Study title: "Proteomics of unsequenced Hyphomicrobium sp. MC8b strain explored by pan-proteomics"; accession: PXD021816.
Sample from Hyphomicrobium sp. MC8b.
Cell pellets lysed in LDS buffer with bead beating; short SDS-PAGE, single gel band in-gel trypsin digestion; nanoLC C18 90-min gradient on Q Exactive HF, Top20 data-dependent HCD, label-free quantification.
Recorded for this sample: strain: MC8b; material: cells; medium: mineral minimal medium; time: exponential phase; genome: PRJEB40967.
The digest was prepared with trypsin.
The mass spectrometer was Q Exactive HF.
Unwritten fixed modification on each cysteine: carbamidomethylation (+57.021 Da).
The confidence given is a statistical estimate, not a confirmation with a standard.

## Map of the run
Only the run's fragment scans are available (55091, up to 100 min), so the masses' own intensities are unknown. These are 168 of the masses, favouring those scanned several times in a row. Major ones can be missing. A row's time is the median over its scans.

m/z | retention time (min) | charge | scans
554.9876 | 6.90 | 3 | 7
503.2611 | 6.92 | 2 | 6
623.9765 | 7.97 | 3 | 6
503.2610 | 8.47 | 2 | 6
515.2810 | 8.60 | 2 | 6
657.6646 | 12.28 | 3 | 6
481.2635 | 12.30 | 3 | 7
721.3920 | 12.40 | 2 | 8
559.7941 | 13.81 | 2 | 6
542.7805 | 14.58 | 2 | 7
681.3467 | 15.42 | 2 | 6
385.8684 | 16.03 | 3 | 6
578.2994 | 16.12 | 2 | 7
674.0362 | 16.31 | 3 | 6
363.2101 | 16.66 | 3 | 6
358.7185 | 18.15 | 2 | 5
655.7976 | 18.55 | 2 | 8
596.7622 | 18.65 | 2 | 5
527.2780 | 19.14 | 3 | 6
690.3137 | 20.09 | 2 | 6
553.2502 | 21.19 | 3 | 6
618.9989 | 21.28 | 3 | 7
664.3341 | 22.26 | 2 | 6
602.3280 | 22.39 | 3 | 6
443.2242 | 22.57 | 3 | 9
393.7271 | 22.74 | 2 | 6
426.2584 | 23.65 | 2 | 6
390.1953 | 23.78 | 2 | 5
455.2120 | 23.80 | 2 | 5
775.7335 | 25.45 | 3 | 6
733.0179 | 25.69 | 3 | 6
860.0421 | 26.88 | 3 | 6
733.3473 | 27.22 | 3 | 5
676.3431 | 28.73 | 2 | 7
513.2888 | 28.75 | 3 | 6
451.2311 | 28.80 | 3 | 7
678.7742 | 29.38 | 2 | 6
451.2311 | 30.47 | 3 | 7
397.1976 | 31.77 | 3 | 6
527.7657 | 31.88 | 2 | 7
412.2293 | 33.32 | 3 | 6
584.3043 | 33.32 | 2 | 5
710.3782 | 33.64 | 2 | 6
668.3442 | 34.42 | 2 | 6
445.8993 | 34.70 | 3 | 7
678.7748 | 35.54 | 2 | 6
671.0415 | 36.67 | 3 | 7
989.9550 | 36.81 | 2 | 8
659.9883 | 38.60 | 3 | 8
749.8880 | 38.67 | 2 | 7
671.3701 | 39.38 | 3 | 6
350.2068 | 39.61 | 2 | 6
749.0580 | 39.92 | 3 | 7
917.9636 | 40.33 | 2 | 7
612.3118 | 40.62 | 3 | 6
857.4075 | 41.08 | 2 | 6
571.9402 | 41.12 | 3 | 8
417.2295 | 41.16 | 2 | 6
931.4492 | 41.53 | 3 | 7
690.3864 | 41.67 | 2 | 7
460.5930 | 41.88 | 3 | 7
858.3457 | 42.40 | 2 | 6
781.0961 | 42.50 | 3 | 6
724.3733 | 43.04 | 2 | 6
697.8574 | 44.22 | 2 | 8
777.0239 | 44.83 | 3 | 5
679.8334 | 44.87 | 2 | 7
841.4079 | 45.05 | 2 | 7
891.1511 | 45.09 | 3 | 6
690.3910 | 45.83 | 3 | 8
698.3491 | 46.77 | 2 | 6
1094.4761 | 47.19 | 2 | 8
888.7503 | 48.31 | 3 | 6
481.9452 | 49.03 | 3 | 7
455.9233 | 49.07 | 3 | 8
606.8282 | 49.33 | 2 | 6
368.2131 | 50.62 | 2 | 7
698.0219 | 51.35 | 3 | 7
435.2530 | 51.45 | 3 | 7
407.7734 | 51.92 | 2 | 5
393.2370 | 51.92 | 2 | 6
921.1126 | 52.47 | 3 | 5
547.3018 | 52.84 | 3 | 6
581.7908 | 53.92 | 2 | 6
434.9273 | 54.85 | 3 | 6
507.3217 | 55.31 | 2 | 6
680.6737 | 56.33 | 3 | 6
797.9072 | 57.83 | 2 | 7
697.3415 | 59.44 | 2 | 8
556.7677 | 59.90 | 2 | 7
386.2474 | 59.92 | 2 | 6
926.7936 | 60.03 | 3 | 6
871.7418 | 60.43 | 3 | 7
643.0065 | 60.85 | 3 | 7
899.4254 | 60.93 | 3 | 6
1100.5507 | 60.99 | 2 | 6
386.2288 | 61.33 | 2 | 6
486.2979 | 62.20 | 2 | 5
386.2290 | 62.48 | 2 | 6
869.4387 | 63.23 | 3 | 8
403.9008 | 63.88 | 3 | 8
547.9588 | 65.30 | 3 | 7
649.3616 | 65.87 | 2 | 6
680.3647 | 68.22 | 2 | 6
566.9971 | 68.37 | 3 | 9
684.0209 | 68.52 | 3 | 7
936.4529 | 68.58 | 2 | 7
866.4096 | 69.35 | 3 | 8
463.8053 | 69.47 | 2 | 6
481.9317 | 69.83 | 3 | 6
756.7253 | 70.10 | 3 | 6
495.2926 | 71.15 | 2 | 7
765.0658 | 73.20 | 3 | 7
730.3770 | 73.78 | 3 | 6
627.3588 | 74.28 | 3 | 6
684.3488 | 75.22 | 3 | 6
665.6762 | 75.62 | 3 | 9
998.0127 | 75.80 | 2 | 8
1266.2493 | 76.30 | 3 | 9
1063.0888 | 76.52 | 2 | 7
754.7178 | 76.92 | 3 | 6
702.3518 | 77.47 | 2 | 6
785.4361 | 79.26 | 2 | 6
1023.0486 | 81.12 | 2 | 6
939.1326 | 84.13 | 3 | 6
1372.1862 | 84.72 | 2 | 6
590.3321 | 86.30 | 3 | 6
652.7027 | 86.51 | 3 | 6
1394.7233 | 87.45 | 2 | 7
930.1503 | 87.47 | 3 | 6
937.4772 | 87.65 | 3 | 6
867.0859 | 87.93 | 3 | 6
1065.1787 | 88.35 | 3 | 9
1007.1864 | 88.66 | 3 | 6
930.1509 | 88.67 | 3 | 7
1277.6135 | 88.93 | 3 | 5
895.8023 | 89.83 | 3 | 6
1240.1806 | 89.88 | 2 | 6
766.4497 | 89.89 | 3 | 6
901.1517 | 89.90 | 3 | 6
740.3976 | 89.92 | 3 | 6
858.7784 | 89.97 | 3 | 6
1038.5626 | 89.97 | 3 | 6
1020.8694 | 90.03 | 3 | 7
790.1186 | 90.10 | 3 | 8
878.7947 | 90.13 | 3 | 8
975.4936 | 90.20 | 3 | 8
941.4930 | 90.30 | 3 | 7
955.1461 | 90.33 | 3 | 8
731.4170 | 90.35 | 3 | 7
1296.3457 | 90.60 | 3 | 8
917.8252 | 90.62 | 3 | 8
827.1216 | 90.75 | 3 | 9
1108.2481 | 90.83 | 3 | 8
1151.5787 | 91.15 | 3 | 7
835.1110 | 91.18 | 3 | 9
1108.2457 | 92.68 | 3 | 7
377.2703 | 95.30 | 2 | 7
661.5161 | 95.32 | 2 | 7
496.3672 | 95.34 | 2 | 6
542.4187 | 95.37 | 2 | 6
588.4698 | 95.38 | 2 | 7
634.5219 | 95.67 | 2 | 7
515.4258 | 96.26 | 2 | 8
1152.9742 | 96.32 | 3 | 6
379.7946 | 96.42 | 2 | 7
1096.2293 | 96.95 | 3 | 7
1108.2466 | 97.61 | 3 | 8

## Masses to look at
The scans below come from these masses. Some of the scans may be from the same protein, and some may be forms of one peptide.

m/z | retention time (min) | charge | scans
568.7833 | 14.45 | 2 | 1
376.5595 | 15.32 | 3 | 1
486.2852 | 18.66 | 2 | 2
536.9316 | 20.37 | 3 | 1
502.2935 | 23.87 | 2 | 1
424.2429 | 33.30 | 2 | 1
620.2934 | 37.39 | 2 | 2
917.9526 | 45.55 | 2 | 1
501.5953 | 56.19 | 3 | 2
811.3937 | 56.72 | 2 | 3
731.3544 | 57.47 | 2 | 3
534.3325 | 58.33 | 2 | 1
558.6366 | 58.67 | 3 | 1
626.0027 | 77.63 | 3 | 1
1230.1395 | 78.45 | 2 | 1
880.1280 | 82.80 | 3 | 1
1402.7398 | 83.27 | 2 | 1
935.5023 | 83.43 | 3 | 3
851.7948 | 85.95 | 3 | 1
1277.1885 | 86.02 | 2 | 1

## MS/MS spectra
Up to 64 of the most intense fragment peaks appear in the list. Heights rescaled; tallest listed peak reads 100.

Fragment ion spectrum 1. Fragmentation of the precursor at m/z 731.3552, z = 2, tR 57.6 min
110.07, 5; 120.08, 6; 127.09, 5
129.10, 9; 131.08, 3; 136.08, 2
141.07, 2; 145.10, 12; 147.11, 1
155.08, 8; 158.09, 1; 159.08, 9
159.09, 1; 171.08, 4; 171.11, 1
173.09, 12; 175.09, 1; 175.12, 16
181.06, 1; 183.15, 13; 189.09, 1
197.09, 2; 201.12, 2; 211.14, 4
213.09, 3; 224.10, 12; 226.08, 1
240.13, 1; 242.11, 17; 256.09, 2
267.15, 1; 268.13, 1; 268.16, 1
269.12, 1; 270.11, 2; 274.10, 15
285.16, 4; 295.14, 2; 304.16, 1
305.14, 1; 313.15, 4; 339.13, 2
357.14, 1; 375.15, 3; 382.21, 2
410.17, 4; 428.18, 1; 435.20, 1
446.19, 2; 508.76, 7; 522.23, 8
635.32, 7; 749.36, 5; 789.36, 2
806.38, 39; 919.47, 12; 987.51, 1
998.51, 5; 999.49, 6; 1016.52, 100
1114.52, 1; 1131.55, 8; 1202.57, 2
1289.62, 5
Sequence: ATSADPLGNLSMER
Chance of being right: 0.99
Source protein: Propionate CoA-transferase (SAMN04488557_2737, A0A1I7NQ60, Hyphomicrobium facile)
Annotated peaks:
131.08  internal SA-CO
141.07  internal SA-H2O
145.10  a2
155.08  b2-H2O
158.09  y1-NH3
159.08  internal SA
171.08  internal TS-H2O
171.11  internal LG
173.09  b2
175.12  y1
183.15  internal PL-CO
189.09  internal TS
201.12  internal LS
211.14  internal PL
213.09  internal DP
242.11  b3-H2O
256.09  internal SAD-H2O
268.16  internal PLG
274.10  internal SAD
285.16  internal LGN
304.16  y2
313.15  b4-H2O
375.15  internal TSAD
382.21  internal PLGN
428.18  b5-H2O
435.20  y3
446.19  b5
508.76  y9++
522.23  y4
635.32  y5
749.36  y6
789.36  y7-NH3
806.38  y7
919.47  y8
998.51  y9-H2O
999.49  y9-NH3
1016.52  y9
1114.52  y10-NH3
1131.55  y10
1202.57  y11
1289.62  y12

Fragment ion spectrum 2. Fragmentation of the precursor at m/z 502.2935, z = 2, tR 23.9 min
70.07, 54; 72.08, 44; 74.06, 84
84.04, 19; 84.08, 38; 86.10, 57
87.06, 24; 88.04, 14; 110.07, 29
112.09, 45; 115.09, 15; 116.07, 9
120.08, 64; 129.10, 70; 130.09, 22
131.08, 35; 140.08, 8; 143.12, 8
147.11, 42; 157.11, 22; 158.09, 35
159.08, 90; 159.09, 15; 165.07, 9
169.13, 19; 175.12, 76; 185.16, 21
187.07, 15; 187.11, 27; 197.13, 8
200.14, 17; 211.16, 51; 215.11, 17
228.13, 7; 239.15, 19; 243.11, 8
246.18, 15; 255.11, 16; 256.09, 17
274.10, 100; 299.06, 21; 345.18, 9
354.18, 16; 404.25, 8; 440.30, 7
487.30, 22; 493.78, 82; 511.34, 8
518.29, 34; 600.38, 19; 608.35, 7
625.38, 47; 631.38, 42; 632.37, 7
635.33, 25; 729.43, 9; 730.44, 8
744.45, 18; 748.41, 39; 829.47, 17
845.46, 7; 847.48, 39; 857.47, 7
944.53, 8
Sequence: RVIAANFGR
Chance of being right: 0.99
Source protein: Propionate CoA-transferase (SAMN04488557_2737, A0A1I7NQ60, Hyphomicrobium facile)
Annotated peaks:
72.08  imm(V)
86.10  imm(L/I)
87.06  imm(N)
112.09  imm(R-NH3)
120.08  imm(F)
157.11  y1-H2O
158.09  y1-NH3
175.12  y1
215.11  y2-NH3
239.15  b2-NH3
440.30  b4
493.78  precursor-NH3++
511.34  b5
608.35  b6-NH3
625.38  b6
635.33  y6
748.41  y7
829.47  b8
847.48  y8

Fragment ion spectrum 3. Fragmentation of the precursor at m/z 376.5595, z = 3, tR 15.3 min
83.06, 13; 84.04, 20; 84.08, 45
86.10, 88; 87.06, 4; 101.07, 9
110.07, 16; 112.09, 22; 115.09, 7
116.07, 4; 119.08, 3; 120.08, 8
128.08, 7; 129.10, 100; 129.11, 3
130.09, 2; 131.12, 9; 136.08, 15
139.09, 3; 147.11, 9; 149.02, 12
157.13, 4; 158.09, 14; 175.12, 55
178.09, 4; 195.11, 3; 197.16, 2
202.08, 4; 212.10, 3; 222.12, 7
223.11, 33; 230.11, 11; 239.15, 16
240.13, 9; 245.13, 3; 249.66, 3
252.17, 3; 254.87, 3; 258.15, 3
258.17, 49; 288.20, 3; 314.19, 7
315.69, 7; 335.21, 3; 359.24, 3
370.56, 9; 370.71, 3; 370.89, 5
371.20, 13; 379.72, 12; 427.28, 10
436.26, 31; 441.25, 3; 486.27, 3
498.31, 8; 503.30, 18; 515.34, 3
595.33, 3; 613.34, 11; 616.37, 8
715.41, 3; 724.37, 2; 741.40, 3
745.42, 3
Sequence: QKLQDALRR
Chance of being right: 0.99
Source protein: a variant or close relative of Propionate CoA-transferase (SAMN04488557_2737, A0A1I7NQ60, Hyphomicrobium facile)
Annotated peaks:
84.04  imm(Q-NH3)
84.08  imm(K-NH3)
86.10  imm(L/I)
101.07  a1
112.09  imm(R-NH3)
129.11  imm(R)
158.09  y1-NH3
175.12  y1
239.15  b2-H2O
240.13  b2-NH3
249.66  y4-NH3++
258.17  y4++
314.19  y2-NH3
315.69  y5++
370.56  precursor-H2O+++
370.71  y6-H2O++
370.89  precursor-NH3+++
371.20  y6-NH3++
379.72  y6++
427.28  y3-NH3
436.26  y7++
515.34  y4
741.40  y6-NH3

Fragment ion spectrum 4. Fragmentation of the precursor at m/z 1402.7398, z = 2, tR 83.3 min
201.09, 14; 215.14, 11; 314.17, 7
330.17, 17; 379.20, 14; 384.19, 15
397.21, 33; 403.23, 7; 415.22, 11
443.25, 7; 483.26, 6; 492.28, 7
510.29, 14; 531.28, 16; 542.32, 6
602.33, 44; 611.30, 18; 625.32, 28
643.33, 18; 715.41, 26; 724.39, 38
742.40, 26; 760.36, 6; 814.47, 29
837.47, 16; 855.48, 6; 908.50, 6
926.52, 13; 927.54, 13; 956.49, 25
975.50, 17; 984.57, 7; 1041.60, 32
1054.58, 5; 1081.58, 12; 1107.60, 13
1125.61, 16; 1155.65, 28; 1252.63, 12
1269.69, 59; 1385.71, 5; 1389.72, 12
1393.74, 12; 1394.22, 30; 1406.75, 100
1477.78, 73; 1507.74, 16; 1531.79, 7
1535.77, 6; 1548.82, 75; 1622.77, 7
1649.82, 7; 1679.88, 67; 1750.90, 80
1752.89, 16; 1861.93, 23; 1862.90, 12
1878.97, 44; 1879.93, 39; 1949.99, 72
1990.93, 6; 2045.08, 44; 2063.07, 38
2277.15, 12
Sequence: EALTLDVLAQAMAAHNNGGIVIAQVER
Chance of being right: 0.99
Source protein: Propionate CoA-transferase (SAMN04488557_2737, A0A1I7NQ60, Hyphomicrobium facile)
Annotated peaks:
201.09  b2
215.14  internal LT
314.17  b3
330.17  internal TLD
397.21  b4-H2O
403.23  y3
415.22  b4
443.25  internal LTLD
510.29  b5-H2O
531.28  y4
602.33  y5
625.32  b6-H2O
643.33  b6
715.41  y6
724.39  b7-H2O
742.40  b7
814.47  y7
837.47  b8-H2O
855.48  b8
908.50  b9-H2O
926.52  b9
975.50  y19++
984.57  y9
1041.60  y10
1054.58  b10
1081.58  y21++
1107.60  b11-H2O
1125.61  b11
1155.65  y11
1269.69  y12
1389.72  y13-NH3
1393.74  precursor-H2O++
1394.22  precursor-NH3++
1406.75  y13
1477.78  y14
1531.79  y15-NH3
1535.77  b15
1548.82  y15
1649.82  b16
1679.88  y16
1750.90  y17
1861.93  y18-NH3
1878.97  y18
1949.99  y19
2045.08  y20-H2O
2063.07  y20
2277.15  y22

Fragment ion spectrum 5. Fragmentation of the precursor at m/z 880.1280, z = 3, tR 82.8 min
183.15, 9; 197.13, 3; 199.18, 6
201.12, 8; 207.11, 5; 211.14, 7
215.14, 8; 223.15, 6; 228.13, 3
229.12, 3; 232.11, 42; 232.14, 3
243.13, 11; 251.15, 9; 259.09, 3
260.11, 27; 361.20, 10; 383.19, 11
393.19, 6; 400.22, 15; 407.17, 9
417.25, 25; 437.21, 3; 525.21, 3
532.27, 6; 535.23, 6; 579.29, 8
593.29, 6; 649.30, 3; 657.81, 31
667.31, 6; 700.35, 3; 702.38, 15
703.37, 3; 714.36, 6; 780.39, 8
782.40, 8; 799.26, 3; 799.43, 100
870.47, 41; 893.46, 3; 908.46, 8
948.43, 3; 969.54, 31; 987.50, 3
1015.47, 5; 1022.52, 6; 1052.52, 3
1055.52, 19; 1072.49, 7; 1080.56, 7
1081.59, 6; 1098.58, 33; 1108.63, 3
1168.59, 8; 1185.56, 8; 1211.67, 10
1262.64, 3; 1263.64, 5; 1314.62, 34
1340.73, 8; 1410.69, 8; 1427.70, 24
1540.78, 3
Sequence: unidentified

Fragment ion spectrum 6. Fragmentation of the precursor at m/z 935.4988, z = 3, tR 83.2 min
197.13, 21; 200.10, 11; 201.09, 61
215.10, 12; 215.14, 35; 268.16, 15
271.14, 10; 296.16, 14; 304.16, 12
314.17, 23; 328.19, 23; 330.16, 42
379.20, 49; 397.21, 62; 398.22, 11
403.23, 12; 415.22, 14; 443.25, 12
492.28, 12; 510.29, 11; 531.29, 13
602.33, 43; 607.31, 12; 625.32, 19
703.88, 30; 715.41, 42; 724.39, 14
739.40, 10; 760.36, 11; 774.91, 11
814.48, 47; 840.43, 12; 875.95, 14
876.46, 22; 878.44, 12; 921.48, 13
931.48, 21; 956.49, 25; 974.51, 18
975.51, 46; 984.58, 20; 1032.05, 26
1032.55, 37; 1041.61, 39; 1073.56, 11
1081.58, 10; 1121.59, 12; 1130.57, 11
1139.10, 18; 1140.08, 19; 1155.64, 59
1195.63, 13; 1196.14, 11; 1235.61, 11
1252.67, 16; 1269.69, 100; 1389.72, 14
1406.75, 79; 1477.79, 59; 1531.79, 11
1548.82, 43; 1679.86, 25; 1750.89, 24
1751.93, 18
The same neutral mass as scan 4, in a different charge state and at about the same time. Shared peaks include that scan's y12, y13, y14, y15, y16, y17, y19++ and y21++.
Sequence: EALTLDVLAQAMAAHNNGGIVIAQVER
Chance of being right: 0.99
Source protein: Propionate CoA-transferase (SAMN04488557_2737, A0A1I7NQ60, Hyphomicrobium facile)
Annotated peaks:
197.13  internal LT-H2O
200.10  internal AQ
201.09  b2
215.10  internal DV
215.14  internal LT
271.14  internal AQA
296.16  b3-H2O
304.16  y2
314.17  b3
328.19  internal LDV
330.16  internal TLD
397.21  b4-H2O
403.23  y3
415.22  b4
443.25  internal LTLD
510.29  b5-H2O
531.29  y4
602.33  y5
625.32  b6-H2O
703.88  y13++
715.41  y6
724.39  b7-H2O
739.40  y14++
774.91  y15++
814.48  y7
840.43  y16++
875.95  y17++
876.46  y17++ iso1
931.48  y18-NH3++
975.51  y19++
984.58  y9
1032.05  y20++
1032.55  y20++ iso1
1041.61  y10
1081.58  y21++
1130.57  y22-NH3++
1139.10  y22++
1155.64  y11
1195.63  y23++
1252.67  y12-NH3
1269.69  y12
1389.72  y13-NH3
1406.75  y13
1477.79  y14
1531.79  y15-NH3
1548.82  y15
1679.86  y16
1750.89  y17

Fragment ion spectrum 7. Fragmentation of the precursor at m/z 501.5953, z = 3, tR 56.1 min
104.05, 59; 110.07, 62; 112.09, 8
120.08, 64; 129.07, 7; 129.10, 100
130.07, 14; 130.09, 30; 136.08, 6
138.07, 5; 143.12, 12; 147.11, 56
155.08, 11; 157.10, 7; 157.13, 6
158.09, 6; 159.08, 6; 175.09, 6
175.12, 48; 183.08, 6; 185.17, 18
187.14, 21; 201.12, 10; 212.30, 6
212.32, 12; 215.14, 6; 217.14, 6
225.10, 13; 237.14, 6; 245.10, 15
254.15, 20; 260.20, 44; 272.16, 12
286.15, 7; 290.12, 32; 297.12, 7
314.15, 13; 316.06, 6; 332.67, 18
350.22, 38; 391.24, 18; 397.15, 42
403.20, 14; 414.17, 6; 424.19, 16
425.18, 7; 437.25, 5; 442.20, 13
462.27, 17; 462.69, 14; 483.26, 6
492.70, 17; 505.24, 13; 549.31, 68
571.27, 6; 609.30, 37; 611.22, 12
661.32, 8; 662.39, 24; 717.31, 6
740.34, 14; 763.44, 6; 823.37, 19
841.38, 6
Sequence: LVHSGDMTLSAMLK
Chance of being right: 0.99
Source protein: Dihydroorotase (SAMN04488557_0978, A0A1I7N103, Hyphomicrobium facile)
Annotated peaks:
104.05  imm(M)
110.07  imm(H)
129.10  y1-H2O
130.09  y1-NH3
147.11  y1
159.08  internal SA
185.17  a2
187.14  internal TL-CO
201.12  internal LS
215.14  internal TL
225.10  internal HS
237.14  internal VH
254.15  internal LSA-H2O
260.20  y2
272.16  internal LSA
290.12  internal SAM
350.22  b3
391.24  y3
397.15  internal HSGD
403.20  internal LSAM
437.25  b4
462.27  y4
549.31  y5
609.30  b6
662.39  y6
740.34  b7
763.44  y7
823.37  b8-H2O
841.38  b8

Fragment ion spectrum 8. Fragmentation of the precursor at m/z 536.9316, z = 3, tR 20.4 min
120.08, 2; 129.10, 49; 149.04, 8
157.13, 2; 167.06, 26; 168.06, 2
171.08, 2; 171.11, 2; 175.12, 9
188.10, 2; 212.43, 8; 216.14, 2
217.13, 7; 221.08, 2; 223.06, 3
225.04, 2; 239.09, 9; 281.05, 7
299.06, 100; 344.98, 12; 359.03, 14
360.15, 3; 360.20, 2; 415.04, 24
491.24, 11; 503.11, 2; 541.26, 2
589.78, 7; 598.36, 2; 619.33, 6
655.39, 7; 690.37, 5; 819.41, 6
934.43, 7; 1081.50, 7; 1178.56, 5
Sequence: SKNTPFDEAKMQGR
Chance of being right: 0.98
Source protein: Dihydroorotase (SAMN04488557_0978, A0A1I7N103, Hyphomicrobium facile)
Annotated peaks:
120.08  imm(F)
175.12  y1
216.14  b2
360.20  y3
491.24  y4
541.26  y9++
589.78  y10++
619.33  y5
690.37  y6
819.41  y7
934.43  y8
1081.50  y9
1178.56  y10

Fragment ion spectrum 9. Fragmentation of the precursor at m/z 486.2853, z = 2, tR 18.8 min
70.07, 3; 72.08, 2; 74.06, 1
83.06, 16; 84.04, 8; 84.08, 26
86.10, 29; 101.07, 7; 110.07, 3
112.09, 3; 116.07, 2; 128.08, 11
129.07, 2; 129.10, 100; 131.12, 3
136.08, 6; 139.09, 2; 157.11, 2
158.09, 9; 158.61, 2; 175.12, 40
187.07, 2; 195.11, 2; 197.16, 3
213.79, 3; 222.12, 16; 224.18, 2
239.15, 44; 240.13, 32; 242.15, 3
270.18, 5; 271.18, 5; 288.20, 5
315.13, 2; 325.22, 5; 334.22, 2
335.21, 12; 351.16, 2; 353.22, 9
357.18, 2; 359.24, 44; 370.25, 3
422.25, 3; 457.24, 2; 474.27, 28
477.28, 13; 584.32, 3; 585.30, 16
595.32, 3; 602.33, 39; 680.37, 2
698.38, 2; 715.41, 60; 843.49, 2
Sequence: QKLQDALR
Chance of being right: 0.99
Source protein: a variant or close relative of Propionate CoA-transferase (SAMN04488557_2737, A0A1I7NQ60, Hyphomicrobium facile)
Annotated peaks:
84.04  imm(Q-NH3)
84.08  imm(K-NH3)
86.10  imm(L/I)
101.07  a1
112.09  imm(R-NH3)
157.11  y1-H2O
158.09  y1-NH3
175.12  y1
187.07  internal DA
239.15  b2-H2O
240.13  b2-NH3
242.15  internal LQ
271.18  y2-NH3
288.20  y2
315.13  internal QDA
353.22  b3-NH3
357.18  internal LQD
359.24  y3
370.25  b3
422.25  y7++
457.24  y4-NH3
474.27  y4
477.28  precursor-H2O++
584.32  y5-H2O
585.30  y5-NH3
595.32  b5-H2O
602.33  y5
698.38  y6-NH3
715.41  y6

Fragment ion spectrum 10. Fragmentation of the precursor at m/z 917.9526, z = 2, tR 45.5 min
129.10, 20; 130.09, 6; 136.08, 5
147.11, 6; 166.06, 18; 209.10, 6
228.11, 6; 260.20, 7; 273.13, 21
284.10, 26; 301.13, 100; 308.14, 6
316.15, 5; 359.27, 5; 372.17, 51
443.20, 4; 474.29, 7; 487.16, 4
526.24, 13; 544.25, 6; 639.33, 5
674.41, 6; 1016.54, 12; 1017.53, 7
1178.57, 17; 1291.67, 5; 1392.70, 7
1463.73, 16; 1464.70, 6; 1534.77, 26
Sequence: no confident match

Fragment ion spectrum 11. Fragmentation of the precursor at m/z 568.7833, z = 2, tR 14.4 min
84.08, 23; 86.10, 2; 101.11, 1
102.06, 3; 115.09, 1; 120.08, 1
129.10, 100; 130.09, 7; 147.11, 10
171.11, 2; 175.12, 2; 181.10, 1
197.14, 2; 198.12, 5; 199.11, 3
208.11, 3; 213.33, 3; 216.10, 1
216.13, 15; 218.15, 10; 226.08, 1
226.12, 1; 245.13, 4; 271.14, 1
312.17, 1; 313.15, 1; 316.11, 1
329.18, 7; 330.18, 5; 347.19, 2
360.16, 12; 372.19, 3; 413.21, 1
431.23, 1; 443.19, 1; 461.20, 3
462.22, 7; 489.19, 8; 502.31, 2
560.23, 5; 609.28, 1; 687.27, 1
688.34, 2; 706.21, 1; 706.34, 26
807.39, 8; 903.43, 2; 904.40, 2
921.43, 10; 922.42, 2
Compared with scan 8, this peptide measures about 472.22 Da lighter. The peaks in common include scan 8's b2. Moved by the same mass: scan 8's y5 to 147.11 (y1 here), y6 to 218.15 (y2 here), y7 to 347.19 (y3 here), y8 to 462.22 (y4 here), y9 to 609.28 (y5 here).
Sequence: SKNTPFDEAK
Chance of being right: 0.99
Source protein: Dihydroorotase (SAMN04488557_0978, A0A1I7N103, Hyphomicrobium facile)
Annotated peaks:
84.08  imm(K-NH3)
101.11  imm(K)
102.06  imm(E)
120.08  imm(F)
129.10  y1-H2O
130.09  y1-NH3
147.11  y1
198.12  b2-H2O
199.11  b2-NH3
216.13  b2
218.15  y2
312.17  b3-H2O
313.15  b3-NH3
329.18  y3-H2O
330.18  b3
347.19  y3
360.16  internal PFD
413.21  b4-H2O
431.23  b4
461.20  internal TPFD
462.22  y4
560.23  internal PFDEA
609.28  y5
688.34  y6-H2O
706.34  y6
807.39  y7
903.43  y8-H2O
904.40  y8-NH3
921.43  y8

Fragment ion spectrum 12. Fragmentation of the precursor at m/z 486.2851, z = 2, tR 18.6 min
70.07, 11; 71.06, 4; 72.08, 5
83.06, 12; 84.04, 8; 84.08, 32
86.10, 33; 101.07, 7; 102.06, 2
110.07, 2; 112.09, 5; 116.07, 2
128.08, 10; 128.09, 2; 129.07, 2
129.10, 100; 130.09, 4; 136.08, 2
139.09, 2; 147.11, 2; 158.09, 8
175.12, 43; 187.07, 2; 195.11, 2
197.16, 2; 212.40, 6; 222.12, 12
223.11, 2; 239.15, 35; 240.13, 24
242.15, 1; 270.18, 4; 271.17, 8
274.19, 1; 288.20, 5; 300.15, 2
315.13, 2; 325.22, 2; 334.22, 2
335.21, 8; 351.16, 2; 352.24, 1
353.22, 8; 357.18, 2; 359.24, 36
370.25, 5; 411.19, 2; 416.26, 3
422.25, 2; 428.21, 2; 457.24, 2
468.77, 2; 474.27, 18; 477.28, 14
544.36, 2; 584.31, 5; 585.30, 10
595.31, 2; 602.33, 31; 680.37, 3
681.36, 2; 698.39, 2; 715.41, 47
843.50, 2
The same precursor as scan 9 and at about the same time. The peaks in common include scan 9's b3, y1, y2, y3, y4, y5, y6 and y7++.
Sequence: QKLQDALR
Chance of being right: 0.99
Source protein: a variant or close relative of Propionate CoA-transferase (SAMN04488557_2737, A0A1I7NQ60, Hyphomicrobium facile)
Annotated peaks:
84.04  imm(Q-NH3)
84.08  imm(K-NH3)
86.10  imm(L/I)
101.07  a1
112.09  imm(R-NH3)
158.09  y1-NH3
175.12  y1
187.07  internal DA
239.15  b2-H2O
240.13  b2-NH3
242.15  internal LQ
271.17  y2-NH3
288.20  y2
300.15  internal DAL
315.13  internal QDA
352.24  b3-H2O
353.22  b3-NH3
357.18  internal LQD
359.24  y3
370.25  b3
422.25  y7++
428.21  internal LQDA
457.24  y4-NH3
474.27  y4
477.28  precursor-H2O++
584.31  y5-H2O
585.30  y5-NH3
595.31  b5-H2O
602.33  y5
698.39  y6-NH3
715.41  y6
843.50  y7

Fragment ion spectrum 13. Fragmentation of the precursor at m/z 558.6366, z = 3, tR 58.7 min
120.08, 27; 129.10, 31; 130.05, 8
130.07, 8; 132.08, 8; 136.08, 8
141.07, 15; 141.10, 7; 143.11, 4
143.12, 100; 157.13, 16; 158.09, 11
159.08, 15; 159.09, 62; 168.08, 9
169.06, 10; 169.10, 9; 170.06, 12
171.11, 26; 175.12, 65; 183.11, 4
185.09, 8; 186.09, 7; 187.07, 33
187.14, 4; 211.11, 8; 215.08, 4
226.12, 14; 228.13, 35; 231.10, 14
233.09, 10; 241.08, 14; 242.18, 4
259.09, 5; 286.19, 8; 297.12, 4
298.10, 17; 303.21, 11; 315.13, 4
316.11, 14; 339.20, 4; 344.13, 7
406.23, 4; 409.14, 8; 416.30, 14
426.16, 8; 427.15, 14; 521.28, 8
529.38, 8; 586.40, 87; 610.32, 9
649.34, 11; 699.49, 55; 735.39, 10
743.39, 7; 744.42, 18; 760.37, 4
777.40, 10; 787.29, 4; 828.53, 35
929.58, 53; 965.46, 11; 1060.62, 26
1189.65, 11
Sequence: GLQGEEMTEIGLLKR
Chance of being right: 0.99
Source protein: Dihydroorotase (SAMN04488557_0978, A0A1I7N103, Hyphomicrobium facile)
Annotated peaks:
143.12  a2
158.09  y1-NH3
159.08  internal GE-CO
169.06  internal GE-H2O
171.11  b2
175.12  y1
186.09  internal QG
187.07  internal GE
215.08  internal MT-H2O
231.10  internal TE
233.09  internal MT
241.08  internal EE-H2O
242.18  internal LK
259.09  internal EE
286.19  y2-NH3
297.12  internal QGE-H2O
298.10  internal GEE-H2O
303.21  y2
315.13  internal QGE
316.11  internal GEE
416.30  y3
529.38  y4
586.40  y5
699.49  y6
743.39  y13-H2O++
828.53  y7
929.58  y8
1060.62  y9
1189.65  y10

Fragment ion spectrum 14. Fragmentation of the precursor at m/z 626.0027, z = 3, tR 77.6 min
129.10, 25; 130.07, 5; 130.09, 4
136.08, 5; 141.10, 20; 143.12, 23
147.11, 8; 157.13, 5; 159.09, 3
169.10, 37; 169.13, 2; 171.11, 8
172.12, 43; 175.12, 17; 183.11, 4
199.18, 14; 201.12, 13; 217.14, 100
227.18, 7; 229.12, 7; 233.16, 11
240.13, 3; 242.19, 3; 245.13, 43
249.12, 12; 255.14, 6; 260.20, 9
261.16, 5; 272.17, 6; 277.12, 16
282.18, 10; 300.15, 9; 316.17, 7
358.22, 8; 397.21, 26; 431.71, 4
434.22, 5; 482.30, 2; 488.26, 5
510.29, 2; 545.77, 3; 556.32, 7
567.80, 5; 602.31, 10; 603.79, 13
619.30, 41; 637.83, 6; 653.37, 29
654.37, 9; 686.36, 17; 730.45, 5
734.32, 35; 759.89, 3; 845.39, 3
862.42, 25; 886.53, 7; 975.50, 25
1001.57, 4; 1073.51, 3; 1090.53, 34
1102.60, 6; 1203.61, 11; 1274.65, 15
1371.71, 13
Sequence: IFVNQP[+15.9949]M[+15.9949]DLLADLLNK
Chance of being right: 0.35
Source protein: Propionate CoA-transferase (SAMN04488557_2737, A0A1I7NQ60, Hyphomicrobium facile), if the peptide is right
Annotated peaks:
129.10  y1-H2O
130.09  y1-NH3
147.11  y1
233.16  a2
261.16  b2
637.83  y11++
845.39  b7-NH3
862.42  b7
1073.51  b9-NH3
1090.53  b9
1203.61  b10
1274.65  b11

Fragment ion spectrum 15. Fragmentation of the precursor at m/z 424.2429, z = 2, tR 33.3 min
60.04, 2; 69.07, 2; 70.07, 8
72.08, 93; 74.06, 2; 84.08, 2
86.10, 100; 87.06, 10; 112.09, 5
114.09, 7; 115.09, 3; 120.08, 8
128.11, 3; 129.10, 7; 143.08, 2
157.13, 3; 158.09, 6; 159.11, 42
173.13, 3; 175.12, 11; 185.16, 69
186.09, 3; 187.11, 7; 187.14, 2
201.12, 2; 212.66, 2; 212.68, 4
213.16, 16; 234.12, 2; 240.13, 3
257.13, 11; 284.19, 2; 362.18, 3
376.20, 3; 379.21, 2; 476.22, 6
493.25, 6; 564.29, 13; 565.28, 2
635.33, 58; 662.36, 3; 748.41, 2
Compared with scan 2, the neutral mass is about 156.10 Da lighter. The peaks in common include that scan's y1, y6 and y7. Moved by the same mass: that scan's b4 to 284.19 (b3 here).
Sequence: VIAANFGR
Chance of being right: 0.99
Source protein: Propionate CoA-transferase (SAMN04488557_2737, A0A1I7NQ60, Hyphomicrobium facile)
Annotated peaks:
72.08  imm(V)
86.10  imm(L/I)
87.06  imm(N)
112.09  imm(R-NH3)
115.09  internal AA-CO
120.08  imm(F)
143.08  internal AA
158.09  y1-NH3
175.12  y1
185.16  a2
186.09  internal AN
213.16  b2
257.13  internal AAN
284.19  b3
362.18  y3-NH3
379.21  y3
476.22  y4-NH3
493.25  y4
564.29  y5
635.33  y6
748.41  y7

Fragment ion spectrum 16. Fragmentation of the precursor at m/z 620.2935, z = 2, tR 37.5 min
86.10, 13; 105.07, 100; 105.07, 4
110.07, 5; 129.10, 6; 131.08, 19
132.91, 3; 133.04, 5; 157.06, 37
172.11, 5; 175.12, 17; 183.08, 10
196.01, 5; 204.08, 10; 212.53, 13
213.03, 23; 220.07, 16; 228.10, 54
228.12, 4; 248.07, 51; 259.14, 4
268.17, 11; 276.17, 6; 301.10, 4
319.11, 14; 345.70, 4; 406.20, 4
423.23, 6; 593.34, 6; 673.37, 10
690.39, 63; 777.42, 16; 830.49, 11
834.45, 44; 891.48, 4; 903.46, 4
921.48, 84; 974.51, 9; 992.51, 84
Sequence: SCASGSPGLFTR
Chance of being right: 0.99
Source protein: Propionate CoA-transferase (SAMN04488557_2737, A0A1I7NQ60, Hyphomicrobium facile)
Annotated peaks:
86.10  imm(L/I)
133.04  imm(C(cam))
175.12  y1
220.07  a2
248.07  b2
259.14  y2-NH3
268.17  internal PGL
276.17  y2
301.10  b3-H2O
319.11  b3
345.70  y6++
406.20  y3-NH3
423.23  y3
593.34  y5
673.37  y6-NH3
690.39  y6
777.42  y7
834.45  y8
903.46  y9-H2O
921.48  y9
974.51  y10-H2O
992.51  y10

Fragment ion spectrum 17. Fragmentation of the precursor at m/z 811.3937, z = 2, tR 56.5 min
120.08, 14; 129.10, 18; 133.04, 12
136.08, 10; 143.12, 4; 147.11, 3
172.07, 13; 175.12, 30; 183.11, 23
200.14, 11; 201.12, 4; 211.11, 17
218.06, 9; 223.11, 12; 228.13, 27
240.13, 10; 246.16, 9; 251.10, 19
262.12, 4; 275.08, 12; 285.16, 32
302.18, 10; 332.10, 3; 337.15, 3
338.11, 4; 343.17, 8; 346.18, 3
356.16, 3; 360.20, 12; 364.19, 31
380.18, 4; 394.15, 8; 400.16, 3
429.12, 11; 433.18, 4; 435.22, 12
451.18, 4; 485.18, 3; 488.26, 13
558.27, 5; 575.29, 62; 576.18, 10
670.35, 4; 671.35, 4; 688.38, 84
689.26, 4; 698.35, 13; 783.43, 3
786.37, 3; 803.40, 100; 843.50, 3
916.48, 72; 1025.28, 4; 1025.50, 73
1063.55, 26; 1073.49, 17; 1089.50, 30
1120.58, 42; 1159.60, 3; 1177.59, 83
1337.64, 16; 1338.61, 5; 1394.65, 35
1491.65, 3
Sequence: LNGCGGFIDISQNAR
Chance of being right: 0.99
Source protein: Propionate CoA-transferase (SAMN04488557_2737, A0A1I7NQ60, Hyphomicrobium facile)
Annotated peaks:
120.08  imm(F)
133.04  imm(C(cam))
172.07  internal NG
175.12  y1
183.11  internal IS-H2O
200.14  a2
201.12  internal IS
211.11  b2-NH3
218.06  internal GC
228.13  b2
246.16  y2
262.12  internal GGF
275.08  internal GCG
285.16  b3
332.10  internal NGC
343.17  y3-NH3
360.20  y3
485.18  b5-NH3
488.26  y4
558.27  y5-NH3
575.29  y5
671.35  y6-NH3
688.38  y6
786.37  y7-NH3
803.40  y7
916.48  y8
1063.55  y9
1120.58  y10
1177.59  y11
1337.64  y12
1394.65  y13
1491.65  y14-NH3

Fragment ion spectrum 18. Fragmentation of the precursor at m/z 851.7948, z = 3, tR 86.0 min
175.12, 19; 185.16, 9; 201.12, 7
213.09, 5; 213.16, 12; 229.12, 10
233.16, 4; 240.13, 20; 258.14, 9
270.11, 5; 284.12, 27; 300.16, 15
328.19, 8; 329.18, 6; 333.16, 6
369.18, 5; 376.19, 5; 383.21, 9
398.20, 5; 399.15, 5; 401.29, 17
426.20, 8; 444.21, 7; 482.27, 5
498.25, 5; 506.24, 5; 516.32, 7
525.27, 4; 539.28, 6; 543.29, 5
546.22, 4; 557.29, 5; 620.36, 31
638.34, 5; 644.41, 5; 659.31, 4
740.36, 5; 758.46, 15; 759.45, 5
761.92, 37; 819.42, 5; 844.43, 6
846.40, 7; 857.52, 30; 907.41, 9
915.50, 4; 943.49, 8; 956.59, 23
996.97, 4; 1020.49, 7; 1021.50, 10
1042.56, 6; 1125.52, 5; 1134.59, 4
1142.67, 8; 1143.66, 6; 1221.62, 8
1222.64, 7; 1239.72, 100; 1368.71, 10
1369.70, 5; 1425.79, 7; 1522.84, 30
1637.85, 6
Sequence: GSIADLVLFDPGEPWVVNKDLLR
Chance of being right: 0.99
Source protein: Dihydroorotase (SAMN04488557_0978, A0A1I7N103, Hyphomicrobium facile)
Annotated peaks:
175.12  y1
185.16  internal LV-CO
201.12  internal SI
213.09  internal DP
213.16  internal LV
229.12  internal DL
240.13  b3-H2O
258.14  b3
270.11  internal DPG
284.12  internal PGE
300.16  internal IAD
328.19  internal DLV
329.18  b4
376.19  internal LFD
383.21  internal PWV
399.15  internal DPGE
401.29  y3
426.20  b5-H2O
444.21  b5
516.32  y4
539.28  b6-H2O
557.29  b6
620.36  y10++
638.34  b7-H2O
644.41  y5
758.46  y6
761.92  y13++
857.52  y7
956.59  y8
1142.67  y9
1239.72  y10
1425.79  y12
1522.84  y13
1637.85  y14

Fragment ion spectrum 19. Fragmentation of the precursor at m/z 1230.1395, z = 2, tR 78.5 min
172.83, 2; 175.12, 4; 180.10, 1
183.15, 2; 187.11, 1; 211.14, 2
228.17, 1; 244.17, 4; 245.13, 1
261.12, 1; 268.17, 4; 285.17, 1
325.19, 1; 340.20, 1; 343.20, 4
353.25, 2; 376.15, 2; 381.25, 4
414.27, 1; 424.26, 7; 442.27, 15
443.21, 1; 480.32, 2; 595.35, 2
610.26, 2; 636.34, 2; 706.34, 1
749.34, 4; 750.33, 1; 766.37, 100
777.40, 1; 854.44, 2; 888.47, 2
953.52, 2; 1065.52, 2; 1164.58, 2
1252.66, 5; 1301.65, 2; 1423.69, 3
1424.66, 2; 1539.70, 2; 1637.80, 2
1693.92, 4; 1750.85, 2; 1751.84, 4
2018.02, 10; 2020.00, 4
Sequence: no confident match

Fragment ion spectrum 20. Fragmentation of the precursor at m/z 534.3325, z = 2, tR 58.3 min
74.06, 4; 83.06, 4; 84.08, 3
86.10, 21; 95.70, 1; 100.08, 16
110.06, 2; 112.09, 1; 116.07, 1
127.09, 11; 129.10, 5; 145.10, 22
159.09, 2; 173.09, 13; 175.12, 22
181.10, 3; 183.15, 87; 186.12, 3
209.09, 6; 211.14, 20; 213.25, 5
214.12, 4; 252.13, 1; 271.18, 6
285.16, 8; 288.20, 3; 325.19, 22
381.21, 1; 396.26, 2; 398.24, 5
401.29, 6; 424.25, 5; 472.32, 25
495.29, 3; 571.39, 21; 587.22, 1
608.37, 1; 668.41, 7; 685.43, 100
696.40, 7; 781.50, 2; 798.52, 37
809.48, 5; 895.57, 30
Sequence: ATPINVALIR
Chance of being right: 0.99
Source protein: Propionate CoA-transferase (SAMN04488557_2737, A0A1I7NQ60, Hyphomicrobium facile)
Annotated peaks:
74.06  imm(T)
86.10  imm(L/I)
112.09  imm(R-NH3)
145.10  a2
173.09  b2
175.12  y1
183.15  internal PI-CO
186.12  internal NV-CO
211.14  internal PI
214.12  internal NV
252.13  b3-H2O
271.18  y2-NH3
285.16  internal NVA
288.20  y2
325.19  internal PIN
398.24  internal INVA
401.29  y3
424.25  internal PINV
472.32  y4
495.29  internal PINVA
571.39  y5
608.37  internal PINVAL
668.41  y6-NH3
685.43  y6
781.50  y7-NH3
798.52  y7
895.57  y8

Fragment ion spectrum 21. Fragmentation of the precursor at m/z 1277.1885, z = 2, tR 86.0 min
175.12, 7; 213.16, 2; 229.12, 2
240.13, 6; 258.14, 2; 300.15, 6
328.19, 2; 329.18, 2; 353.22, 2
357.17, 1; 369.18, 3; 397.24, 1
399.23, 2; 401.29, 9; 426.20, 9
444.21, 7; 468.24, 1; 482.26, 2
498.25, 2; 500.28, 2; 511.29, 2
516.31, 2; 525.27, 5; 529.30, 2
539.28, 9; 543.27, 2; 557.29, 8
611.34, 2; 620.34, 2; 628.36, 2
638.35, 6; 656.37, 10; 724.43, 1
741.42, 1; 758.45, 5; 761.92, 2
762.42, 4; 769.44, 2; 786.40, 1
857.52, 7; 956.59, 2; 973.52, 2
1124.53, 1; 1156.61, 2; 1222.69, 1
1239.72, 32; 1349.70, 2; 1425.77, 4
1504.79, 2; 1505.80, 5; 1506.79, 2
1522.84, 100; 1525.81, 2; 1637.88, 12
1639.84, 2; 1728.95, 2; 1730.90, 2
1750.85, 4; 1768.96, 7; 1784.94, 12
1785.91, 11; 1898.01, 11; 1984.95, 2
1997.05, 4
Same neutral mass as scan 18, in a different charge state and at about the same time. Recurring here: scan 18's y6, y7, y8, y10, y12, y13, y13++ and y14.
Sequence: GSIADLVLFDPGEPWVVNKDLLR
Chance of being right: 0.99
Source protein: Dihydroorotase (SAMN04488557_0978, A0A1I7N103, Hyphomicrobium facile)
Annotated peaks:
175.12  y1
213.16  internal LV
229.12  internal DL
240.13  b3-H2O
258.14  b3
300.15  internal IAD
328.19  internal DLV
329.18  b4
399.23  internal ADLV
401.29  y3
426.20  b5-H2O
444.21  b5
516.31  y4
529.30  a6
539.28  b6-H2O
557.29  b6
628.36  a7
638.35  b7-H2O
656.37  b7
741.42  y6-NH3
758.45  y6
761.92  y13++
762.42  y13++ iso1
769.44  b8
857.52  y7
956.59  y8
1222.69  y10-NH3
1239.72  y10
1425.77  y12
1505.80  y13-NH3
1522.84  y13
1637.88  y14
1784.94  y15
1898.01  y16
1997.05  y17

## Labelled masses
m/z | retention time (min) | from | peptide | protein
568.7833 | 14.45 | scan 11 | SKNTPFDEAK | Dihydroorotase (A0A1I7N103)
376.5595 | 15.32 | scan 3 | QKLQDALRR | a variant or close relative of Propionate CoA-transferase (A0A1I7NQ60)
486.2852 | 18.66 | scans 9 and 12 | QKLQDALR | a variant or close relative of Propionate CoA-transferase (A0A1I7NQ60)
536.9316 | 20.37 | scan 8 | SKNTPFDEAKMQGR | Dihydroorotase (A0A1I7N103)
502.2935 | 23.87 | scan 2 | RVIAANFGR | Propionate CoA-transferase (A0A1I7NQ60)
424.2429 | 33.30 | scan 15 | VIAANFGR | Propionate CoA-transferase (A0A1I7NQ60)
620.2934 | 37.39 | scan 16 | SCASGSPGLFTR | Propionate CoA-transferase (A0A1I7NQ60)
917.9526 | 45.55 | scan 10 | no label | -
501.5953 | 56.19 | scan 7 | LVHSGDMTLSAMLK | Dihydroorotase (A0A1I7N103)
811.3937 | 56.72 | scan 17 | LNGCGGFIDISQNAR | Propionate CoA-transferase (A0A1I7NQ60)
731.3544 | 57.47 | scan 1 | ATSADPLGNLSMER | Propionate CoA-transferase (A0A1I7NQ60)
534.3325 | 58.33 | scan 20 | ATPINVALIR | Propionate CoA-transferase (A0A1I7NQ60)
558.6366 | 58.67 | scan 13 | GLQGEEMTEIGLLKR | Dihydroorotase (A0A1I7N103)
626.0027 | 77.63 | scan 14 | IFVNQP[+15.9949]M[+15.9949]DLLADLLNK (only a guess) | Propionate CoA-transferase (A0A1I7NQ60), if the peptide is right
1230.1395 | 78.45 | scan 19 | no label | -
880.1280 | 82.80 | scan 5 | no label | -
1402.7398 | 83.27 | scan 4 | EALTLDVLAQAMAAHNNGGIVIAQVER | Propionate CoA-transferase (A0A1I7NQ60)
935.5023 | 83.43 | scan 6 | EALTLDVLAQAMAAHNNGGIVIAQVER | Propionate CoA-transferase (A0A1I7NQ60)
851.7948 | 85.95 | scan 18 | GSIADLVLFDPGEPWVVNKDLLR | Dihydroorotase (A0A1I7N103)
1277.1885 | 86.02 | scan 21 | GSIADLVLFDPGEPWVVNKDLLR | Dihydroorotase (A0A1I7N103)

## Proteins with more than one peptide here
- Scans 1, 2, 3, 4, 6, 9, 12, 15, 16, 17 and 20: 9 peptides of Propionate CoA-transferase (SAMN04488557_2737, A0A1I7NQ60, Hyphomicrobium facile) or of its close relatives. Scan 14 may belong here too.
- Scans 7, 8, 11, 13, 18 and 21: 5 peptides of Dihydroorotase (SAMN04488557_0978, A0A1I7N103, Hyphomicrobium facile). These scans cover residues 144-158, 352-365, 385-407 and 410-423 of its 443 residues.